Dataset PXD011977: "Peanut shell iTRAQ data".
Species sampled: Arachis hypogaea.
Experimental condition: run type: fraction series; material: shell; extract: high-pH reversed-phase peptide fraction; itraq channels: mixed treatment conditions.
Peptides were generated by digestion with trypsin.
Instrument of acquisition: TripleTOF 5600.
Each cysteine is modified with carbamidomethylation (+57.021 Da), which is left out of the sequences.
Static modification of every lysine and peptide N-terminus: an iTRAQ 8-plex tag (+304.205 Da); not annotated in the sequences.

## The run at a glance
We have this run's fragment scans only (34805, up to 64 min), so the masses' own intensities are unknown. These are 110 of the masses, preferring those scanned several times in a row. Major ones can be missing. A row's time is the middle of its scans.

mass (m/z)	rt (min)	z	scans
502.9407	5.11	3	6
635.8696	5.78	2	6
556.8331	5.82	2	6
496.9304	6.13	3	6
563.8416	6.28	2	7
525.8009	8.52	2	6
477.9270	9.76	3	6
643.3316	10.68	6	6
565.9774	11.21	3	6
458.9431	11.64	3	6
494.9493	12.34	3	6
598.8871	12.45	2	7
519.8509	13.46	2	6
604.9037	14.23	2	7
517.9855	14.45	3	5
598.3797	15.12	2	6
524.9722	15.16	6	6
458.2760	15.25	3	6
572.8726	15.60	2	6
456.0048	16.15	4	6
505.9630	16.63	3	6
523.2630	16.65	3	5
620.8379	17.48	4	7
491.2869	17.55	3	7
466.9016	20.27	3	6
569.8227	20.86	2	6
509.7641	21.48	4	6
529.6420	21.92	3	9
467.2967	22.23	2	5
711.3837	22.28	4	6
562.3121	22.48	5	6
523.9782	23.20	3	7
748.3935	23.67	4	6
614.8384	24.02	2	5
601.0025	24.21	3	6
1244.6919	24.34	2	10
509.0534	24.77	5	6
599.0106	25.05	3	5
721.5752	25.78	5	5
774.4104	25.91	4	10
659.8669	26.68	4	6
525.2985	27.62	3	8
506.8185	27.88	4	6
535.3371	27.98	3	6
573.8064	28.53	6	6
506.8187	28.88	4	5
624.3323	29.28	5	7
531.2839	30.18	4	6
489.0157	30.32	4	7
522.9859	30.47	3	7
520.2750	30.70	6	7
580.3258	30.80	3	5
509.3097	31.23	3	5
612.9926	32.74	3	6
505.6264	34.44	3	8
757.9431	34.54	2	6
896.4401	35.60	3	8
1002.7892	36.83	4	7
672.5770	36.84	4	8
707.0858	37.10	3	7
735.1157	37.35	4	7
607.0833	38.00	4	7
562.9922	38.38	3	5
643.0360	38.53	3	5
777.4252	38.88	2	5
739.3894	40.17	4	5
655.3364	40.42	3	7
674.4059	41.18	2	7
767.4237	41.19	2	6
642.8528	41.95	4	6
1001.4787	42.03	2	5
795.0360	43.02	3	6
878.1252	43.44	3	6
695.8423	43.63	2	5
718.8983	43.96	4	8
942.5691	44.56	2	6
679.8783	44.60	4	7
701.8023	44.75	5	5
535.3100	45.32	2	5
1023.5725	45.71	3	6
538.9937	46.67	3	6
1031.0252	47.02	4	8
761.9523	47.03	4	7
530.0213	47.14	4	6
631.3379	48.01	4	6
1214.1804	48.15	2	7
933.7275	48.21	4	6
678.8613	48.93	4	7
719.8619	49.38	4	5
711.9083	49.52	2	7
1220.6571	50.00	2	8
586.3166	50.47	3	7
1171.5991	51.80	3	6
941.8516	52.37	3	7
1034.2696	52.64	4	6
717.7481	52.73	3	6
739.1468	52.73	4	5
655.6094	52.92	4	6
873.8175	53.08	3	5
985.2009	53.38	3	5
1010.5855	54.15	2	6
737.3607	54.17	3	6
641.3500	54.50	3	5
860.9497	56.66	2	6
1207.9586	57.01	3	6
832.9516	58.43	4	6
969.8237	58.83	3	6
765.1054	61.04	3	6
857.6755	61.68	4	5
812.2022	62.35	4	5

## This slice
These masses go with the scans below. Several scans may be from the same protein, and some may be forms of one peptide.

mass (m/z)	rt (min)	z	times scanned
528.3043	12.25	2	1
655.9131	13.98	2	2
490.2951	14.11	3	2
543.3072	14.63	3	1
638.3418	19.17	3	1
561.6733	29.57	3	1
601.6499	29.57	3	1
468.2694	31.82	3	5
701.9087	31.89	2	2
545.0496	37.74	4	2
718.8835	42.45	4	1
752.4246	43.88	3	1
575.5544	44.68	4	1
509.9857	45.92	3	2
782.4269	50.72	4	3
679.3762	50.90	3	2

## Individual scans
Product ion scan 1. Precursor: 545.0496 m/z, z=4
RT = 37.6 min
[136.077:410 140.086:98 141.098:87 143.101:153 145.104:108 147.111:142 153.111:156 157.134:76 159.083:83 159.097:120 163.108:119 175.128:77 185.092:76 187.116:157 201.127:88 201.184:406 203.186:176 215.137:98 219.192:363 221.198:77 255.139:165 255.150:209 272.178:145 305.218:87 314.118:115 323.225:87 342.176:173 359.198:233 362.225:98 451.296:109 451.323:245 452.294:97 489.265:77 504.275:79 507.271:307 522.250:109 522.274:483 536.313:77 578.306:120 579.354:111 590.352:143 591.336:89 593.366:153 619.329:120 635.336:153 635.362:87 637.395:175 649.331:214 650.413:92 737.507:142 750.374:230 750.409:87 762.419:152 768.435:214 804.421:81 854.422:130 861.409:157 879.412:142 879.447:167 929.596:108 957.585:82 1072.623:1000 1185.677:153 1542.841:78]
Leading candidate: KGYDIIEDLYSPR, probability 0.99
Protein: Importin N-terminal domain-containing protein (Ahy_A04g017260, A0A445DAJ0)
Matched peaks: imm. Y at 136.077, y2-NH3 at 255.150, y3-NH3 at 342.176, y3 at 359.198, y4 at 522.274, b5 2+ at 593.366, y5 at 635.362, b1 at 737.507, y6 at 750.374, y7-H2O at 861.409, y7 at 879.412, a3 at 929.596, b3 at 957.585, b4 at 1072.623, b8 at 1542.841

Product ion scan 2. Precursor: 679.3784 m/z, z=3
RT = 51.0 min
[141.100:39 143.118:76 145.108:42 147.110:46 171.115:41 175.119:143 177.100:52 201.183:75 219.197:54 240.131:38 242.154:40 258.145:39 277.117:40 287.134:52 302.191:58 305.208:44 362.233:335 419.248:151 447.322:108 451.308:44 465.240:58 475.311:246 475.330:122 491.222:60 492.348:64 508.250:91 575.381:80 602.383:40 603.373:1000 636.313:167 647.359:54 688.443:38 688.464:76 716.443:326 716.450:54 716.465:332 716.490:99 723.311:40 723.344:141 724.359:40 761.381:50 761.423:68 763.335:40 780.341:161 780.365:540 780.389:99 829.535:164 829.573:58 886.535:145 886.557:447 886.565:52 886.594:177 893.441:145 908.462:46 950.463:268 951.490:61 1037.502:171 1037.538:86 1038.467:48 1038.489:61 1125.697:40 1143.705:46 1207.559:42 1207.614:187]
Leading candidate: GLQILGLSGLGSGAGFER, probability 0.99
Protein: AB hydrolase-1 domain-containing protein (Ahy_B04g072242, A0A444ZMU5)
Matched peaks: y1 at 175.119, int(GLS) at 258.145, int(FE) at 277.117, y2-NH3 at 287.134, b1 at 362.233, a2 at 447.322, b2 at 475.311, y4-NH3 at 491.222, y4 at 508.250, a3 at 575.381, b3 at 603.373, y6 at 636.313, a4 at 688.464, b4 at 716.465, y7 at 723.344, y8-NH3 at 763.335, y8 at 780.365, b5 at 829.535, b6 at 886.565, y9 at 893.441, y10 at 950.463, y11 at 1037.502, b9-H2O at 1125.697, b9 at 1143.705, y13 at 1207.614

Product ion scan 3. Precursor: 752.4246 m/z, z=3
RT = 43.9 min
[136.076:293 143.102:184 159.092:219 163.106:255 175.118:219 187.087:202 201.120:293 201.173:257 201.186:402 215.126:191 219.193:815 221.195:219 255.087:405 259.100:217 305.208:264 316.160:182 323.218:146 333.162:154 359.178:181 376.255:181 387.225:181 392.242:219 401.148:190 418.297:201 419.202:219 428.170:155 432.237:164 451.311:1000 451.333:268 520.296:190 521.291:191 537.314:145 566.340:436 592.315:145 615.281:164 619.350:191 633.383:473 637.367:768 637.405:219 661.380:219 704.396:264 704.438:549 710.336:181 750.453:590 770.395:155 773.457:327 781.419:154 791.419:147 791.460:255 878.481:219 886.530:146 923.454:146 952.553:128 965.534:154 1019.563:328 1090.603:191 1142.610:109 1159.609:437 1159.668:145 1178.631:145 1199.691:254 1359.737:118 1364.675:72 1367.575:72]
Leading candidate: SQLASLDASLSQIADK, probability 0.99
Protein: At4g15545-like C-terminal domain-containing protein (Ahy_B01g055786, A0A445AX64)
Matched peaks: intact tag at 305.208, b1 at 392.242, y1 at 451.311, b2 at 520.296, y2 at 566.340, b3 at 633.383, y3 at 637.367, b4 at 704.438, y4 at 750.453, b5-H2O at 773.457, b5 at 791.460, b6-H2O at 886.530, y6 at 965.534, b7 at 1019.563, b8 at 1090.603, b9-H2O at 1159.609, b11-H2O at 1359.737

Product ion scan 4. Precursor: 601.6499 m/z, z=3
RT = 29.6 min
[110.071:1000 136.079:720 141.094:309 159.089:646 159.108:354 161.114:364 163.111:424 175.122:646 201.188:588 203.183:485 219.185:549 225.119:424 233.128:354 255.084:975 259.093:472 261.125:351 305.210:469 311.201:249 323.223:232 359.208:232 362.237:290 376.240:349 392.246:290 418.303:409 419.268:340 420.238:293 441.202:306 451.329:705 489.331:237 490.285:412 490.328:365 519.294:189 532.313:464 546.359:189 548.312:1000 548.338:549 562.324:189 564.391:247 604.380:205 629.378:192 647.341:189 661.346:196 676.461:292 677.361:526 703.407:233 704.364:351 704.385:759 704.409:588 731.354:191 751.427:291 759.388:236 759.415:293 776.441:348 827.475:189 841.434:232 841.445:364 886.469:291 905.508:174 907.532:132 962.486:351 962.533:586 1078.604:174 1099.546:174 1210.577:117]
Leading candidate: GQVDHWVEPYLR, probability 0.99
Protein: Importin N-terminal domain-containing protein (Ahy_A04g017260, A0A445DAJ0)
Matched peaks: imm. H at 110.071, imm. Y at 136.079, imm. W at 159.089, intact tag at 305.210, b1 at 362.237, b2 at 490.285, y4 at 548.312, y5 at 677.361, b4 at 704.385, y6-NH3 at 759.415, y6 at 776.441, b5 at 841.445, y8 at 1099.546

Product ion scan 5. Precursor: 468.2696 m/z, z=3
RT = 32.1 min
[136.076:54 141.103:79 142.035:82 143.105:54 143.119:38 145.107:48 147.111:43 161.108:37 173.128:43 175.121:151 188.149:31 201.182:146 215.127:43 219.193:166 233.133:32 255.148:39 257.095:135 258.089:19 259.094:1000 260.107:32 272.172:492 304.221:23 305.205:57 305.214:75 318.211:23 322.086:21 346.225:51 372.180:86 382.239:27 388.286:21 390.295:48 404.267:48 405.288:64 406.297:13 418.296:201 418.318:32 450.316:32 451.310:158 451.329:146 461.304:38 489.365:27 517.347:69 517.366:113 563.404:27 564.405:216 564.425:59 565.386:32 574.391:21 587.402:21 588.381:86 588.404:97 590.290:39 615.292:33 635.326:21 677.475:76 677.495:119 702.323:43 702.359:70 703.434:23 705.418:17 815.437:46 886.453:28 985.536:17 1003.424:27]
Leading candidate: IVAISLDDPR, probability 0.95
Protein: inorganic diphosphatase (Ahy_A10g050902, A0A445BAT5)
Matched peaks: y1 at 175.121, y2-NH3 at 255.148, y2 at 272.172, intact tag at 305.214, a1 at 390.295, b1 at 418.296, a2 at 489.365, b2 at 517.366, b3 at 588.404, y7 at 815.437, y8 at 886.453, y9 at 985.536

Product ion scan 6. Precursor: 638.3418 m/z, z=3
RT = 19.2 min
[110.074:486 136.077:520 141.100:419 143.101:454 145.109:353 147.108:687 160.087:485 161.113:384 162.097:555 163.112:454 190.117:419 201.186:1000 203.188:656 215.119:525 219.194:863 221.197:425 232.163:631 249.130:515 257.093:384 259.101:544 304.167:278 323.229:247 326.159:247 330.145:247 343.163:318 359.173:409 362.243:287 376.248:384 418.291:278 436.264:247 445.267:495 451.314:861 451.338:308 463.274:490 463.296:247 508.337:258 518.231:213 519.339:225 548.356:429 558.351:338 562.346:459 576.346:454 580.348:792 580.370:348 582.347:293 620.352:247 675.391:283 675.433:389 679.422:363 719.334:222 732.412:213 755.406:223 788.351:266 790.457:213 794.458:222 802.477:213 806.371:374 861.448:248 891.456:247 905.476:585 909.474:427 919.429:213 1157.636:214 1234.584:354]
Leading candidate: ASLVN(deam)DVN(deam)DVEK, probability 0.98
Protein: inorganic diphosphatase (Ahy_A10g050902, A0A445BAT5)
Matched peaks: b1 at 376.248, b2-H2O at 445.267, y1 at 451.314, b2 at 463.274, a3 at 548.356, b3-H2O at 558.351, y2-H2O at 562.346, y2 at 580.370, b4 at 675.433, y3 at 679.422, b5 at 790.457, y4 at 794.458, y5-H2O at 891.456, b6 at 905.476, y5 at 909.474, b9 at 1234.584

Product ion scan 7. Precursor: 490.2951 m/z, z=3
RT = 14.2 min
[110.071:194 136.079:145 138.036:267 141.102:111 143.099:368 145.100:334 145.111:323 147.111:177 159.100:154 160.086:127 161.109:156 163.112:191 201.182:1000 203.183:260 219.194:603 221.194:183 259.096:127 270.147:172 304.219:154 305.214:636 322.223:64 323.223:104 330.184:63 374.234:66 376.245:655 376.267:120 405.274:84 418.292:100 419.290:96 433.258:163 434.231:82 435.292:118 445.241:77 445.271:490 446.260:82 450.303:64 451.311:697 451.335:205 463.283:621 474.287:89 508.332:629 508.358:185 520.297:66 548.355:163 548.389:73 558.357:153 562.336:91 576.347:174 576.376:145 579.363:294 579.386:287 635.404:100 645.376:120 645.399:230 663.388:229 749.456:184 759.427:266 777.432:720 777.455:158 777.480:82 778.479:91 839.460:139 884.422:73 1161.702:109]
Leading candidate: ASISNLAGK, probability 0.99
Protein: Cupin type-1 domain-containing protein (Ahy_A06g027767, A0A445CPS9)
Matched peaks: b1 at 376.245, a2 at 435.292, b2-H2O at 445.271, y1 at 451.311, b2 at 463.283, y2 at 508.332, a3 at 548.355, b3-H2O at 558.357, y3-NH3 at 562.336, y3 at 579.363, b4-H2O at 645.376, b4 at 663.388, b5-H2O at 759.427, b5 at 777.432

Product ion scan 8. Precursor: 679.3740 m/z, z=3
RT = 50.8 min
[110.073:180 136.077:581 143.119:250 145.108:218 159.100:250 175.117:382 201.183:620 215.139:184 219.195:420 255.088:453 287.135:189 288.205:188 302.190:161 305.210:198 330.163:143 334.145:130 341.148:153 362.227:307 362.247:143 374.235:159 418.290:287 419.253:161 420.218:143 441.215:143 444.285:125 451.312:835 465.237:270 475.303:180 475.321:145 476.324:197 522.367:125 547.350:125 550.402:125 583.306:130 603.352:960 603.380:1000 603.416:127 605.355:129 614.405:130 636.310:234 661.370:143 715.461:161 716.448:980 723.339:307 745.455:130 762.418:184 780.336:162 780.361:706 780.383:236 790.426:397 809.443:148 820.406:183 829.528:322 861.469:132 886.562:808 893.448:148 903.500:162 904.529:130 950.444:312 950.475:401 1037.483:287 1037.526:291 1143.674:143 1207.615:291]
Same precursor as scan 2 and at about the same time. Shared peaks include scan 2's y1, y6, y7, y8, y9, y10, y11 and y13.
Leading candidate: GLQILGLSGLGSGAGFER, probability 0.99
Protein: AB hydrolase-1 domain-containing protein (Ahy_B04g072242, A0A444ZMU5)
Matched peaks: y1 at 175.117, y2-NH3 at 287.135, intact tag at 305.210, b1 at 362.227, b2 at 475.321, b3 at 603.380, y6 at 636.310, b4 at 716.448, y7 at 723.339, y8 at 780.361, b6 at 886.562, y9 at 893.448, y10 at 950.475, y11 at 1037.483, y13 at 1207.615

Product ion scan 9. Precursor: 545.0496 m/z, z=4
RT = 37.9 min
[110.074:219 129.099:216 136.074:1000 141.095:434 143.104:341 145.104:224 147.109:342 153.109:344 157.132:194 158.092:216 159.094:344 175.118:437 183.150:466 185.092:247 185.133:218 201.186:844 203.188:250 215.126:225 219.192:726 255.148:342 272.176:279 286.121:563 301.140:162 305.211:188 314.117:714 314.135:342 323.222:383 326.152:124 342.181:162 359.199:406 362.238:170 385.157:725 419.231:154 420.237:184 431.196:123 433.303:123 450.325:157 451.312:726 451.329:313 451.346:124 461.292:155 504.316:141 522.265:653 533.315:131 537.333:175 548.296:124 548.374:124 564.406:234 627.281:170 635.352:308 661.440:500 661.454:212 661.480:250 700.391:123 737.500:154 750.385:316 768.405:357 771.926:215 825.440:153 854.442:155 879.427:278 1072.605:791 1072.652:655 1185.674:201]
Same precursor as scan 1 and at about the same time. Shared peaks include scan 1's b1, b4, y3, y4, y5, y6 and y7.
Leading candidate: KGYDIIEDLYSPR, probability 0.99
Protein: Importin N-terminal domain-containing protein (Ahy_A04g017260, A0A445DAJ0)
Matched peaks: imm. Y at 136.074, y1-NH3 at 158.092, y1 at 175.118, y2-NH3 at 255.148, y2 at 272.176, intact tag at 305.211, y3-NH3 at 342.181, y3 at 359.199, y4 at 522.265, y5 at 635.352, b1 at 737.500, y6 at 750.385, b8 2+ at 771.926, y7 at 879.427, b4 at 1072.605

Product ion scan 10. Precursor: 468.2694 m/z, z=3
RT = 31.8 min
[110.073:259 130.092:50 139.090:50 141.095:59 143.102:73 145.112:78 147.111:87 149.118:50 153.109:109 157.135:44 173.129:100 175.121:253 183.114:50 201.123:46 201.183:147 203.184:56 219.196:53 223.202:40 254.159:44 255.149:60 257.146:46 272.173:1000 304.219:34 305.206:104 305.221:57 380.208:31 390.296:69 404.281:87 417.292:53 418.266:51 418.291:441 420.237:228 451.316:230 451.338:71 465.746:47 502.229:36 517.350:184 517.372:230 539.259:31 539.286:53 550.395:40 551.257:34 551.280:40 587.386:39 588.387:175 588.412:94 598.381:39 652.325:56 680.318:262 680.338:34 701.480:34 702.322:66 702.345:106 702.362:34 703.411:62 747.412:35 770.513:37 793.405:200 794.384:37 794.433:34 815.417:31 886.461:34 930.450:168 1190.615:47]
Same precursor as scan 5 and at about the same time. The peaks in common include scan 5's b1, b2, b3, y1, y2 and y8.
Leading candidate: IVAISLDDPR, probability 0.99
Protein: inorganic diphosphatase (Ahy_A10g050902, A0A445BAT5)
Matched peaks: y1 at 175.121, y2-NH3 at 255.149, y2 at 272.173, a1 at 390.296, b1 at 418.291, y4 at 502.229, b2 at 517.372, b3 at 588.412, b4 at 701.480, y6 at 702.345, b5-H2O at 770.513, y7 at 815.417, y8 at 886.461

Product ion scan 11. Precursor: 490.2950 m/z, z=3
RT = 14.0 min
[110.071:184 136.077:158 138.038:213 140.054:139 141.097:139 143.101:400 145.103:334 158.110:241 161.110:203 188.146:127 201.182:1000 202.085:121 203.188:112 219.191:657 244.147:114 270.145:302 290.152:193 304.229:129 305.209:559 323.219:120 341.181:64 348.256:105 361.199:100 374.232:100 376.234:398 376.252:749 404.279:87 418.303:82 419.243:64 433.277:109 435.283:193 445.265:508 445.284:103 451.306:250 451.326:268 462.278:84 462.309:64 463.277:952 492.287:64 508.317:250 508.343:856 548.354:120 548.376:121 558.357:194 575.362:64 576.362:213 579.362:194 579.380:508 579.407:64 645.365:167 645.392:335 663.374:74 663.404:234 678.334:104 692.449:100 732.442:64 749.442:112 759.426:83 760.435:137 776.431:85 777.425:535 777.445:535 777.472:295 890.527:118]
The same precursor as scan 7 and at about the same time. Shared peaks include scan 7's b1, b2, b4, b5 and y2.
Leading candidate: ASISNLAGK, probability 0.99
Protein: Cupin type-1 domain-containing protein (Ahy_A06g027767, A0A445CPS9)
Matched peaks: a1 at 348.256, b1 at 376.252, a2 at 435.283, b2-H2O at 445.265, y1 at 451.326, b2 at 463.277, y2 at 508.343, a3 at 548.376, b3-H2O at 558.357, b3 at 576.362, y3 at 579.380, b4-H2O at 645.392, b4 at 663.404, b5-H2O at 759.426, b5 at 777.445, b6 at 890.527

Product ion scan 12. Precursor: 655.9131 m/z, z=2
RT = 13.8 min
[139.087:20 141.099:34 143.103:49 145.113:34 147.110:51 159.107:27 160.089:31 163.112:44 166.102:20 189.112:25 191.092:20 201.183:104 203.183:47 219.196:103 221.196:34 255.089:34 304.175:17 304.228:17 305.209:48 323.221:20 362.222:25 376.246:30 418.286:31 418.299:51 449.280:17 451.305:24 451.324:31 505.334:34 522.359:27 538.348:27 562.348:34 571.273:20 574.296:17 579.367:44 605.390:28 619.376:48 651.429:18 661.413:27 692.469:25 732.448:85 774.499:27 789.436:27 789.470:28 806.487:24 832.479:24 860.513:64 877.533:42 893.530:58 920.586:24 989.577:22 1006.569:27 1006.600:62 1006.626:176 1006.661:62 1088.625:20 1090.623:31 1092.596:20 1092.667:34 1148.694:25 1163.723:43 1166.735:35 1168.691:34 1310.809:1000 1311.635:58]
Leading candidate: LSNLGAK, probability 0.98
Protein: L-ascorbate peroxidase (Ahy_A07g033732, A0A445CA13)
Matched peaks: b1 at 418.299, y1 at 451.324, b2 at 505.334, y2 at 522.359, y3-NH3 at 562.348, y3 at 579.367, b3 at 619.376, y4 at 692.469, b4 at 732.448, b5 at 789.470, b6 at 860.513, y6 at 893.530

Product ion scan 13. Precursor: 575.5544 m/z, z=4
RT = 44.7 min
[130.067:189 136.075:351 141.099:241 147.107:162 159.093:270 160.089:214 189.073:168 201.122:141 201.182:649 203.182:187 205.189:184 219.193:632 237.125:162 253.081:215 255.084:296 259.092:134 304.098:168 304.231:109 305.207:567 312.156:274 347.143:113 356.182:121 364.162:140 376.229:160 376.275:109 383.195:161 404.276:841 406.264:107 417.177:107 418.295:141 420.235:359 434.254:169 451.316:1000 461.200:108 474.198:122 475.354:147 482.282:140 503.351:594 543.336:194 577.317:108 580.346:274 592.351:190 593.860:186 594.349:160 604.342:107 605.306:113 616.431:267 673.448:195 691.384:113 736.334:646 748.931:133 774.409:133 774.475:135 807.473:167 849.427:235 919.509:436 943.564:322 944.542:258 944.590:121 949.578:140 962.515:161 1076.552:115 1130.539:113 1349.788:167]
Leading candidate: DSNDILNSWAANLEK isolated at M+1, probability 0.85 / DSNDILNSWAAN(deam)LEK, probability 0.10
A deamidated peptide is hard to tell from a heavier isotope of the unmodified one.
Protein: PCI domain-containing protein (Ahy_A03g012041, A0A445DSD2)
Matched peaks (top candidate): imm. W at 159.093, b1 at 420.235, y1 at 451.316, b4 at 736.334, y4 at 807.473, b5 at 849.427, y6 at 949.578, b6 at 962.515, b7 at 1076.552

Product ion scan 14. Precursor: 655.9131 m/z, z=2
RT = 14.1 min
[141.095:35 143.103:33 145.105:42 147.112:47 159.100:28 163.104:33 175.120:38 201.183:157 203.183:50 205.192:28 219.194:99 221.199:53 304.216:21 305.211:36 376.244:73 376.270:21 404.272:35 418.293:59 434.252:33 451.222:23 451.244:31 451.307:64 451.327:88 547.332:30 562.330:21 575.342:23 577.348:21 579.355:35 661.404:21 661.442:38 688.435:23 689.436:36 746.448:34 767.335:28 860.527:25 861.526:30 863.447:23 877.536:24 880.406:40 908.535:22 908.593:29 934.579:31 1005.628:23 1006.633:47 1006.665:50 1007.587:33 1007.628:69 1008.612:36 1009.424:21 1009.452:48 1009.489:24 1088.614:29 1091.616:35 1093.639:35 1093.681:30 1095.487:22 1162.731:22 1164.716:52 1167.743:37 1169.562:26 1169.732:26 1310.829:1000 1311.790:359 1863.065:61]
Leading candidate: LSNLGAK, probability 0.35 / another sequence or form, probability 0.65
Protein: L-ascorbate peroxidase (Ahy_A07g033732, A0A445CA13), if the peptide is right
Matched peaks: intact tag at 305.211, b1 at 418.293, y1 at 451.327, b6 at 860.527, parent at 1310.829

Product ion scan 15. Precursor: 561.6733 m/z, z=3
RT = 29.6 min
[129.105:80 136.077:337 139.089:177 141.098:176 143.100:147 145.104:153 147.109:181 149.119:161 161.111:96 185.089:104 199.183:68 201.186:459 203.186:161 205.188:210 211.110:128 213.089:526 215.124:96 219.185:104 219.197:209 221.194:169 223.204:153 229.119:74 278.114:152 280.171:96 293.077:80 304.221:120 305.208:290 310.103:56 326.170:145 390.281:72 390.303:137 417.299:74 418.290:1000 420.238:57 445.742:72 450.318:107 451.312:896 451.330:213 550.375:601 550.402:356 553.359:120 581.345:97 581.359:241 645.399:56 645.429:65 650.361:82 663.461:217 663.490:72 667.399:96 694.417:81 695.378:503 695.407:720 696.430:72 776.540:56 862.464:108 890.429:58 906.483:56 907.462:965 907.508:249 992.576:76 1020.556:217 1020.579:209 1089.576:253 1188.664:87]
Leading candidate: IYNPDLIVK, probability 0.99
Protein: inorganic diphosphatase (Ahy_A10g050902, A0A445BAT5)
Matched peaks: imm. Y at 136.077, intact tag at 305.208, a1 at 390.303, b1 at 418.290, y1 at 451.312, y2 at 550.375, a2 at 553.359, b2 at 581.359, y3 at 663.461, a3 at 667.399, b3 at 695.407, y4 at 776.540, b5-NH3 at 890.429, b5 at 907.462, b6 at 1020.556

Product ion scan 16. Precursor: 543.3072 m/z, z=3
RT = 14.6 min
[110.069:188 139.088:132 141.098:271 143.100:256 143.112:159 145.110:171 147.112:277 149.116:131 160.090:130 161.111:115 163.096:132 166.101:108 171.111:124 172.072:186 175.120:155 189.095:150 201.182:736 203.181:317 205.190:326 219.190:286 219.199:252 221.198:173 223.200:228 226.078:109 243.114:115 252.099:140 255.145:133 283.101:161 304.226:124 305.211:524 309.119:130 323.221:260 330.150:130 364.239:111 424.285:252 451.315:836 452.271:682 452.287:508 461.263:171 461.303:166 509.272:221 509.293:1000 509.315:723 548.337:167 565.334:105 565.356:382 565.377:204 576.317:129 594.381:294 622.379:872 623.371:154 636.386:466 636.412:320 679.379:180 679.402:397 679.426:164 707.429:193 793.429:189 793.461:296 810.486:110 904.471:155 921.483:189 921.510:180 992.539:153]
Leading candidate: FGLGNQAANK, probability 0.99
Protein: inorganic diphosphatase (Ahy_A10g050902, A0A445BAT5)
Matched peaks: intact tag at 305.211, a1 at 424.285, y1 at 451.315, b1 at 452.287, b2 at 509.293, y2-NH3 at 548.337, y2 at 565.356, a3 at 594.381, b3 at 622.379, y3 at 636.386, b4 at 679.402, y4 at 707.429, b5 at 793.461, b6-NH3 at 904.471, b6 at 921.510, b7 at 992.539

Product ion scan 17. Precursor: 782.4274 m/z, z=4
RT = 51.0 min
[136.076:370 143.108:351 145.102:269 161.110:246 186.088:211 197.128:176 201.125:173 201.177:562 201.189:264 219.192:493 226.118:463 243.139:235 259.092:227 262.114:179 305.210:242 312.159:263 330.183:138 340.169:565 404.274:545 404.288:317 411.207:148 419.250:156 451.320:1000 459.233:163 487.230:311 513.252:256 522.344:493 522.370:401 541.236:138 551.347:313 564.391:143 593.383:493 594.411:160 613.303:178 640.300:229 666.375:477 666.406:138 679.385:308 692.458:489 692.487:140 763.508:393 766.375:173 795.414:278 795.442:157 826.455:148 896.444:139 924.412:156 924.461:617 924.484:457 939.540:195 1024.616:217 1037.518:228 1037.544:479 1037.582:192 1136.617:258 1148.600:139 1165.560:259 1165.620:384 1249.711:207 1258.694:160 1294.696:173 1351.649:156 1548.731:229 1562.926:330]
Leading candidate: VFDEELQEGQSLVVPQNFAVAAK, probability 0.99
Protein: Cupin type-1 domain-containing protein (Ahy_A06g027767, A0A445CPS9)
Matched peaks: intact tag at 305.210, b1 at 404.274, y1 at 451.320, int(PQNF) at 487.230, b2 at 551.347, y3 at 593.383, b3 at 666.375, y4 at 692.458, y5 at 763.508, b4 at 795.414, b5 at 924.461, y7 at 1024.616, b6 at 1037.544, b7-NH3 at 1148.600, b7 at 1165.620, y9 at 1249.711, b9 at 1351.649, b11-H2O at 1548.731

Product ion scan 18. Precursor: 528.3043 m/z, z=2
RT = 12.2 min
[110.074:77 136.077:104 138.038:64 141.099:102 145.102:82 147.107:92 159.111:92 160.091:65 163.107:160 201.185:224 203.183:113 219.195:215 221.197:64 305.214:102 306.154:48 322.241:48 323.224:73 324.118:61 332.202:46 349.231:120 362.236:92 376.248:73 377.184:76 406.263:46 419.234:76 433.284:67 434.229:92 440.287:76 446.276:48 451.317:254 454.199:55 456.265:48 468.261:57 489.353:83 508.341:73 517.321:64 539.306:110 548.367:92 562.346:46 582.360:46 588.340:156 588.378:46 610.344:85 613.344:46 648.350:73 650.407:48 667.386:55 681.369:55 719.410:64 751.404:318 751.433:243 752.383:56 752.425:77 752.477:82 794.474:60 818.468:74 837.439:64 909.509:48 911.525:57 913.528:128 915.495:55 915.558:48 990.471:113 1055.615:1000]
Leading candidate: YAAALSR, probability 0.45 / another sequence or form, probability 0.55
Protein: aspartate--tRNA ligase (Ahy_A06g030553, A0A445CWQ9), if the peptide is right
Matched peaks: imm. Y at 136.077, a1 at 440.287, y4 at 446.276, b2 at 539.306, a3 at 582.360, y6 at 588.340, b3 at 610.344, b4 at 681.369, b5 at 794.474

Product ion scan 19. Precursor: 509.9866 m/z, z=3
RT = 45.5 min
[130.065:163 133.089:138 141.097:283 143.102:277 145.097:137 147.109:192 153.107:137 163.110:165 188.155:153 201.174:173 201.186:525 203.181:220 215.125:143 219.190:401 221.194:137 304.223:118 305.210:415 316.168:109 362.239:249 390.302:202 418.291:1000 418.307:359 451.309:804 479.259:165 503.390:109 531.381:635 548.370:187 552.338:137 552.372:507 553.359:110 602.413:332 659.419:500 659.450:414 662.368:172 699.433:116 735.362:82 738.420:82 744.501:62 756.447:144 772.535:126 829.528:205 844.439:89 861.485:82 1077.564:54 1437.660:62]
Leading candidate: ILAGLGFTK, probability 0.99
Protein: ABC transporter domain-containing protein (Ahy_B01g054655, A0A445AU38)
Matched peaks: intact tag at 305.210, a1 at 390.302, b1 at 418.291, a2 at 503.390, b2 at 531.381, y2 at 552.372, b3 at 602.413, b4 at 659.450, y3 at 699.433, y4 at 756.447, b5 at 772.535

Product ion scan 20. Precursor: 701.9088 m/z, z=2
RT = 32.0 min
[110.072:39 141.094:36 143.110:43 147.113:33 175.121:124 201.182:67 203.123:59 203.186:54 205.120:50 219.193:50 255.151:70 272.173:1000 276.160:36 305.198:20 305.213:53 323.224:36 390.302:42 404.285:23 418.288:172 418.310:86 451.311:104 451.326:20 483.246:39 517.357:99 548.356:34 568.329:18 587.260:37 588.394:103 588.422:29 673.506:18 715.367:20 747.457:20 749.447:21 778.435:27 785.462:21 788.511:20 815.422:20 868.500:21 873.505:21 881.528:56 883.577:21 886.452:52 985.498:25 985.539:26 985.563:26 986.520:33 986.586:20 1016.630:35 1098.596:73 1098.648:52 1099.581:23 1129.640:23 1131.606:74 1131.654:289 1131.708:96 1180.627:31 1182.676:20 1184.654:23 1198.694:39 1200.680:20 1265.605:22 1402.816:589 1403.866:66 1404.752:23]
The same neutral mass as scan 5, at another charge and at about the same time. Recurring here: that scan's b1, b2, b3, y1, y2, y7, y8 and y9.
Leading candidate: IVAISLDDPR, probability 0.99
Protein: inorganic diphosphatase (Ahy_A10g050902, A0A445BAT5)
Matched peaks: y1 at 175.121, y2 at 272.173, intact tag at 305.213, a1 at 390.302, b1 at 418.288, b2 at 517.357, b3 at 588.394, b5 at 788.511, y7 at 815.422, b6-H2O at 883.577, y8 at 886.452, y9 at 985.539, b7 at 1016.630, b8 at 1131.654, parent at 1402.816

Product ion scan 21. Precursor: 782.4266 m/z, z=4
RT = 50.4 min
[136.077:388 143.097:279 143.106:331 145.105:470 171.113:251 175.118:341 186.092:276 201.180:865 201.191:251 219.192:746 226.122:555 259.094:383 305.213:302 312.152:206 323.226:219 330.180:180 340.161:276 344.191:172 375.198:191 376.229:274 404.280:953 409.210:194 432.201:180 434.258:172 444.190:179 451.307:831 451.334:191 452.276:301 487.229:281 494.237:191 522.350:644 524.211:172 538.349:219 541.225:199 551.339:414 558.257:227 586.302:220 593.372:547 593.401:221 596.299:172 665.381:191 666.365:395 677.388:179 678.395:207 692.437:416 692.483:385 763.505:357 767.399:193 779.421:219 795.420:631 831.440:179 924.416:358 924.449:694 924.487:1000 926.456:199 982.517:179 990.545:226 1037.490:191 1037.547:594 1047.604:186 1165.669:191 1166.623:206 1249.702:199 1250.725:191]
Same precursor as scan 17. Shared peaks include scan 17's b1, b2, b3, b4, b5, b6, y5 and y9.
Leading candidate: VFDEELQEGQSLVVPQNFAVAAK, probability 0.90
Protein: Cupin type-1 domain-containing protein (Ahy_A06g027767, A0A445CPS9)
Matched peaks: int(PQN) at 340.161, b1 at 404.280, y1 at 451.307, int(PQNF) at 487.229, y2 at 522.350, b2 at 551.339, int(PQNFA) at 558.257, y3 at 593.401, b3 at 666.365, y5 at 763.505, b4 at 795.420, b5 at 924.449, b6 at 1037.547, y19 2+ at 1166.623, y9 at 1249.702

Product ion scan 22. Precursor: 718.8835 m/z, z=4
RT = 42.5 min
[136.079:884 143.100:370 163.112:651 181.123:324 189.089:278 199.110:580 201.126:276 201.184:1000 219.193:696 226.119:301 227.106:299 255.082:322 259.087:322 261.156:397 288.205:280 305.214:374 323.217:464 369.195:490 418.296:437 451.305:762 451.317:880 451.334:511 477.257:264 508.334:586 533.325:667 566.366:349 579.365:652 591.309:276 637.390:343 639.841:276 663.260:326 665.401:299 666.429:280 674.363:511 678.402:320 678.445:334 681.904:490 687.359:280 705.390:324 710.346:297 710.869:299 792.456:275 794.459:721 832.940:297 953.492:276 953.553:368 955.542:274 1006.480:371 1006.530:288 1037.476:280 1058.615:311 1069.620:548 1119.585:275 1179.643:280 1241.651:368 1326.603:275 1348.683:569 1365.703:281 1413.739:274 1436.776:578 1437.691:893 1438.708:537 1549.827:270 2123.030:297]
Leading candidate: RMDFVPEVSAIN(deam)VDSIEVDK, probability 0.55 / RMDFVPEVSAINVDSIEVDK isolated at M+1, probability 0.25 / another sequence or form, probability 0.20
A deamidated peptide is hard to tell from a heavier isotope of the unmodified one.
Protein: 40S ribosomal protein (Ahy_A02g005651, A0A445E7X0), if the peptide is right
Matched peaks (top candidate): y1 at 451.317, b5 2+ at 477.257, b8 2+ at 639.841, y3 at 665.401, b9-H2O 2+ at 674.363, y4 at 794.459, b12 2+ at 832.940, b9-NH3 at 1348.683, b9 at 1365.703, b10 at 1436.776, b11 at 1549.827

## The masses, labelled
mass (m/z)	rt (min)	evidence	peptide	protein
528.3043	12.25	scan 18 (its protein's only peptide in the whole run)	YAAALSR (only a guess)	aspartate--tRNA ligase (A0A445CWQ9), if the peptide is right (rests on one peptide)
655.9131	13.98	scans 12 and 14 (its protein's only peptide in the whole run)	LSNLGAK	L-ascorbate peroxidase (A0A445CA13) (rests on one peptide)
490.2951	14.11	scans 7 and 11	ASISNLAGK	Cupin type-1 domain-containing protein (A0A445CPS9)
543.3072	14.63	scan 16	FGLGNQAANK	inorganic diphosphatase (A0A445BAT5)
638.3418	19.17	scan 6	ASLVN(deam)DVN(deam)DVEK	inorganic diphosphatase (A0A445BAT5)
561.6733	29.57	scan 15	IYNPDLIVK	inorganic diphosphatase (A0A445BAT5)
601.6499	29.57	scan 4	GQVDHWVEPYLR	Importin N-terminal domain-containing protein (A0A445DAJ0)
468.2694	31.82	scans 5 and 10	IVAISLDDPR	inorganic diphosphatase (A0A445BAT5)
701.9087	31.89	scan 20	IVAISLDDPR	inorganic diphosphatase (A0A445BAT5)
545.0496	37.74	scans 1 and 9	KGYDIIEDLYSPR	Importin N-terminal domain-containing protein (A0A445DAJ0)
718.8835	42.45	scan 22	RMDFVPEVSAIN(deam)VDSIEVDK (uncertain)	40S ribosomal protein (A0A445E7X0), if the peptide is right
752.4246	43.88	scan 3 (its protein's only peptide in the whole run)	SQLASLDASLSQIADK	At4g15545-like C-terminal domain-containing protein (A0A445AX64) (rests on one peptide)
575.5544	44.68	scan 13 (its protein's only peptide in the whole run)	DSNDILNSWAANLEK isolated at M+1	PCI domain-containing protein (A0A445DSD2) (rests on one peptide)
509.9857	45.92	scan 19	ILAGLGFTK	ABC transporter domain-containing protein (A0A445AU38)
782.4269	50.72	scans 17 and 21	VFDEELQEGQSLVVPQNFAVAAK	Cupin type-1 domain-containing protein (A0A445CPS9)
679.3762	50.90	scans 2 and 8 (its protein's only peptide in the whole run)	GLQILGLSGLGSGAGFER	AB hydrolase-1 domain-containing protein (A0A444ZMU5) (rests on one peptide)

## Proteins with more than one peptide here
- Scans 1, 4 and 9: 2 peptides of Importin N-terminal domain-containing protein (Ahy_A04g017260, A0A445DAJ0). These scans cover residues 375-387 and 759-770 of its 1033 residues.
- Scans 5, 6, 10, 15, 16 and 20: 4 peptides of inorganic diphosphatase (Ahy_A10g050902, A0A445BAT5). These scans cover residues 60-68, 213-234 and 261-270 of its 543 residues.
- Scans 7, 11, 17 and 21: 2 peptides of Cupin type-1 domain-containing protein (Ahy_A06g027767, A0A445CPS9). These scans cover residues 360-382 and 399-407 of its 455 residues.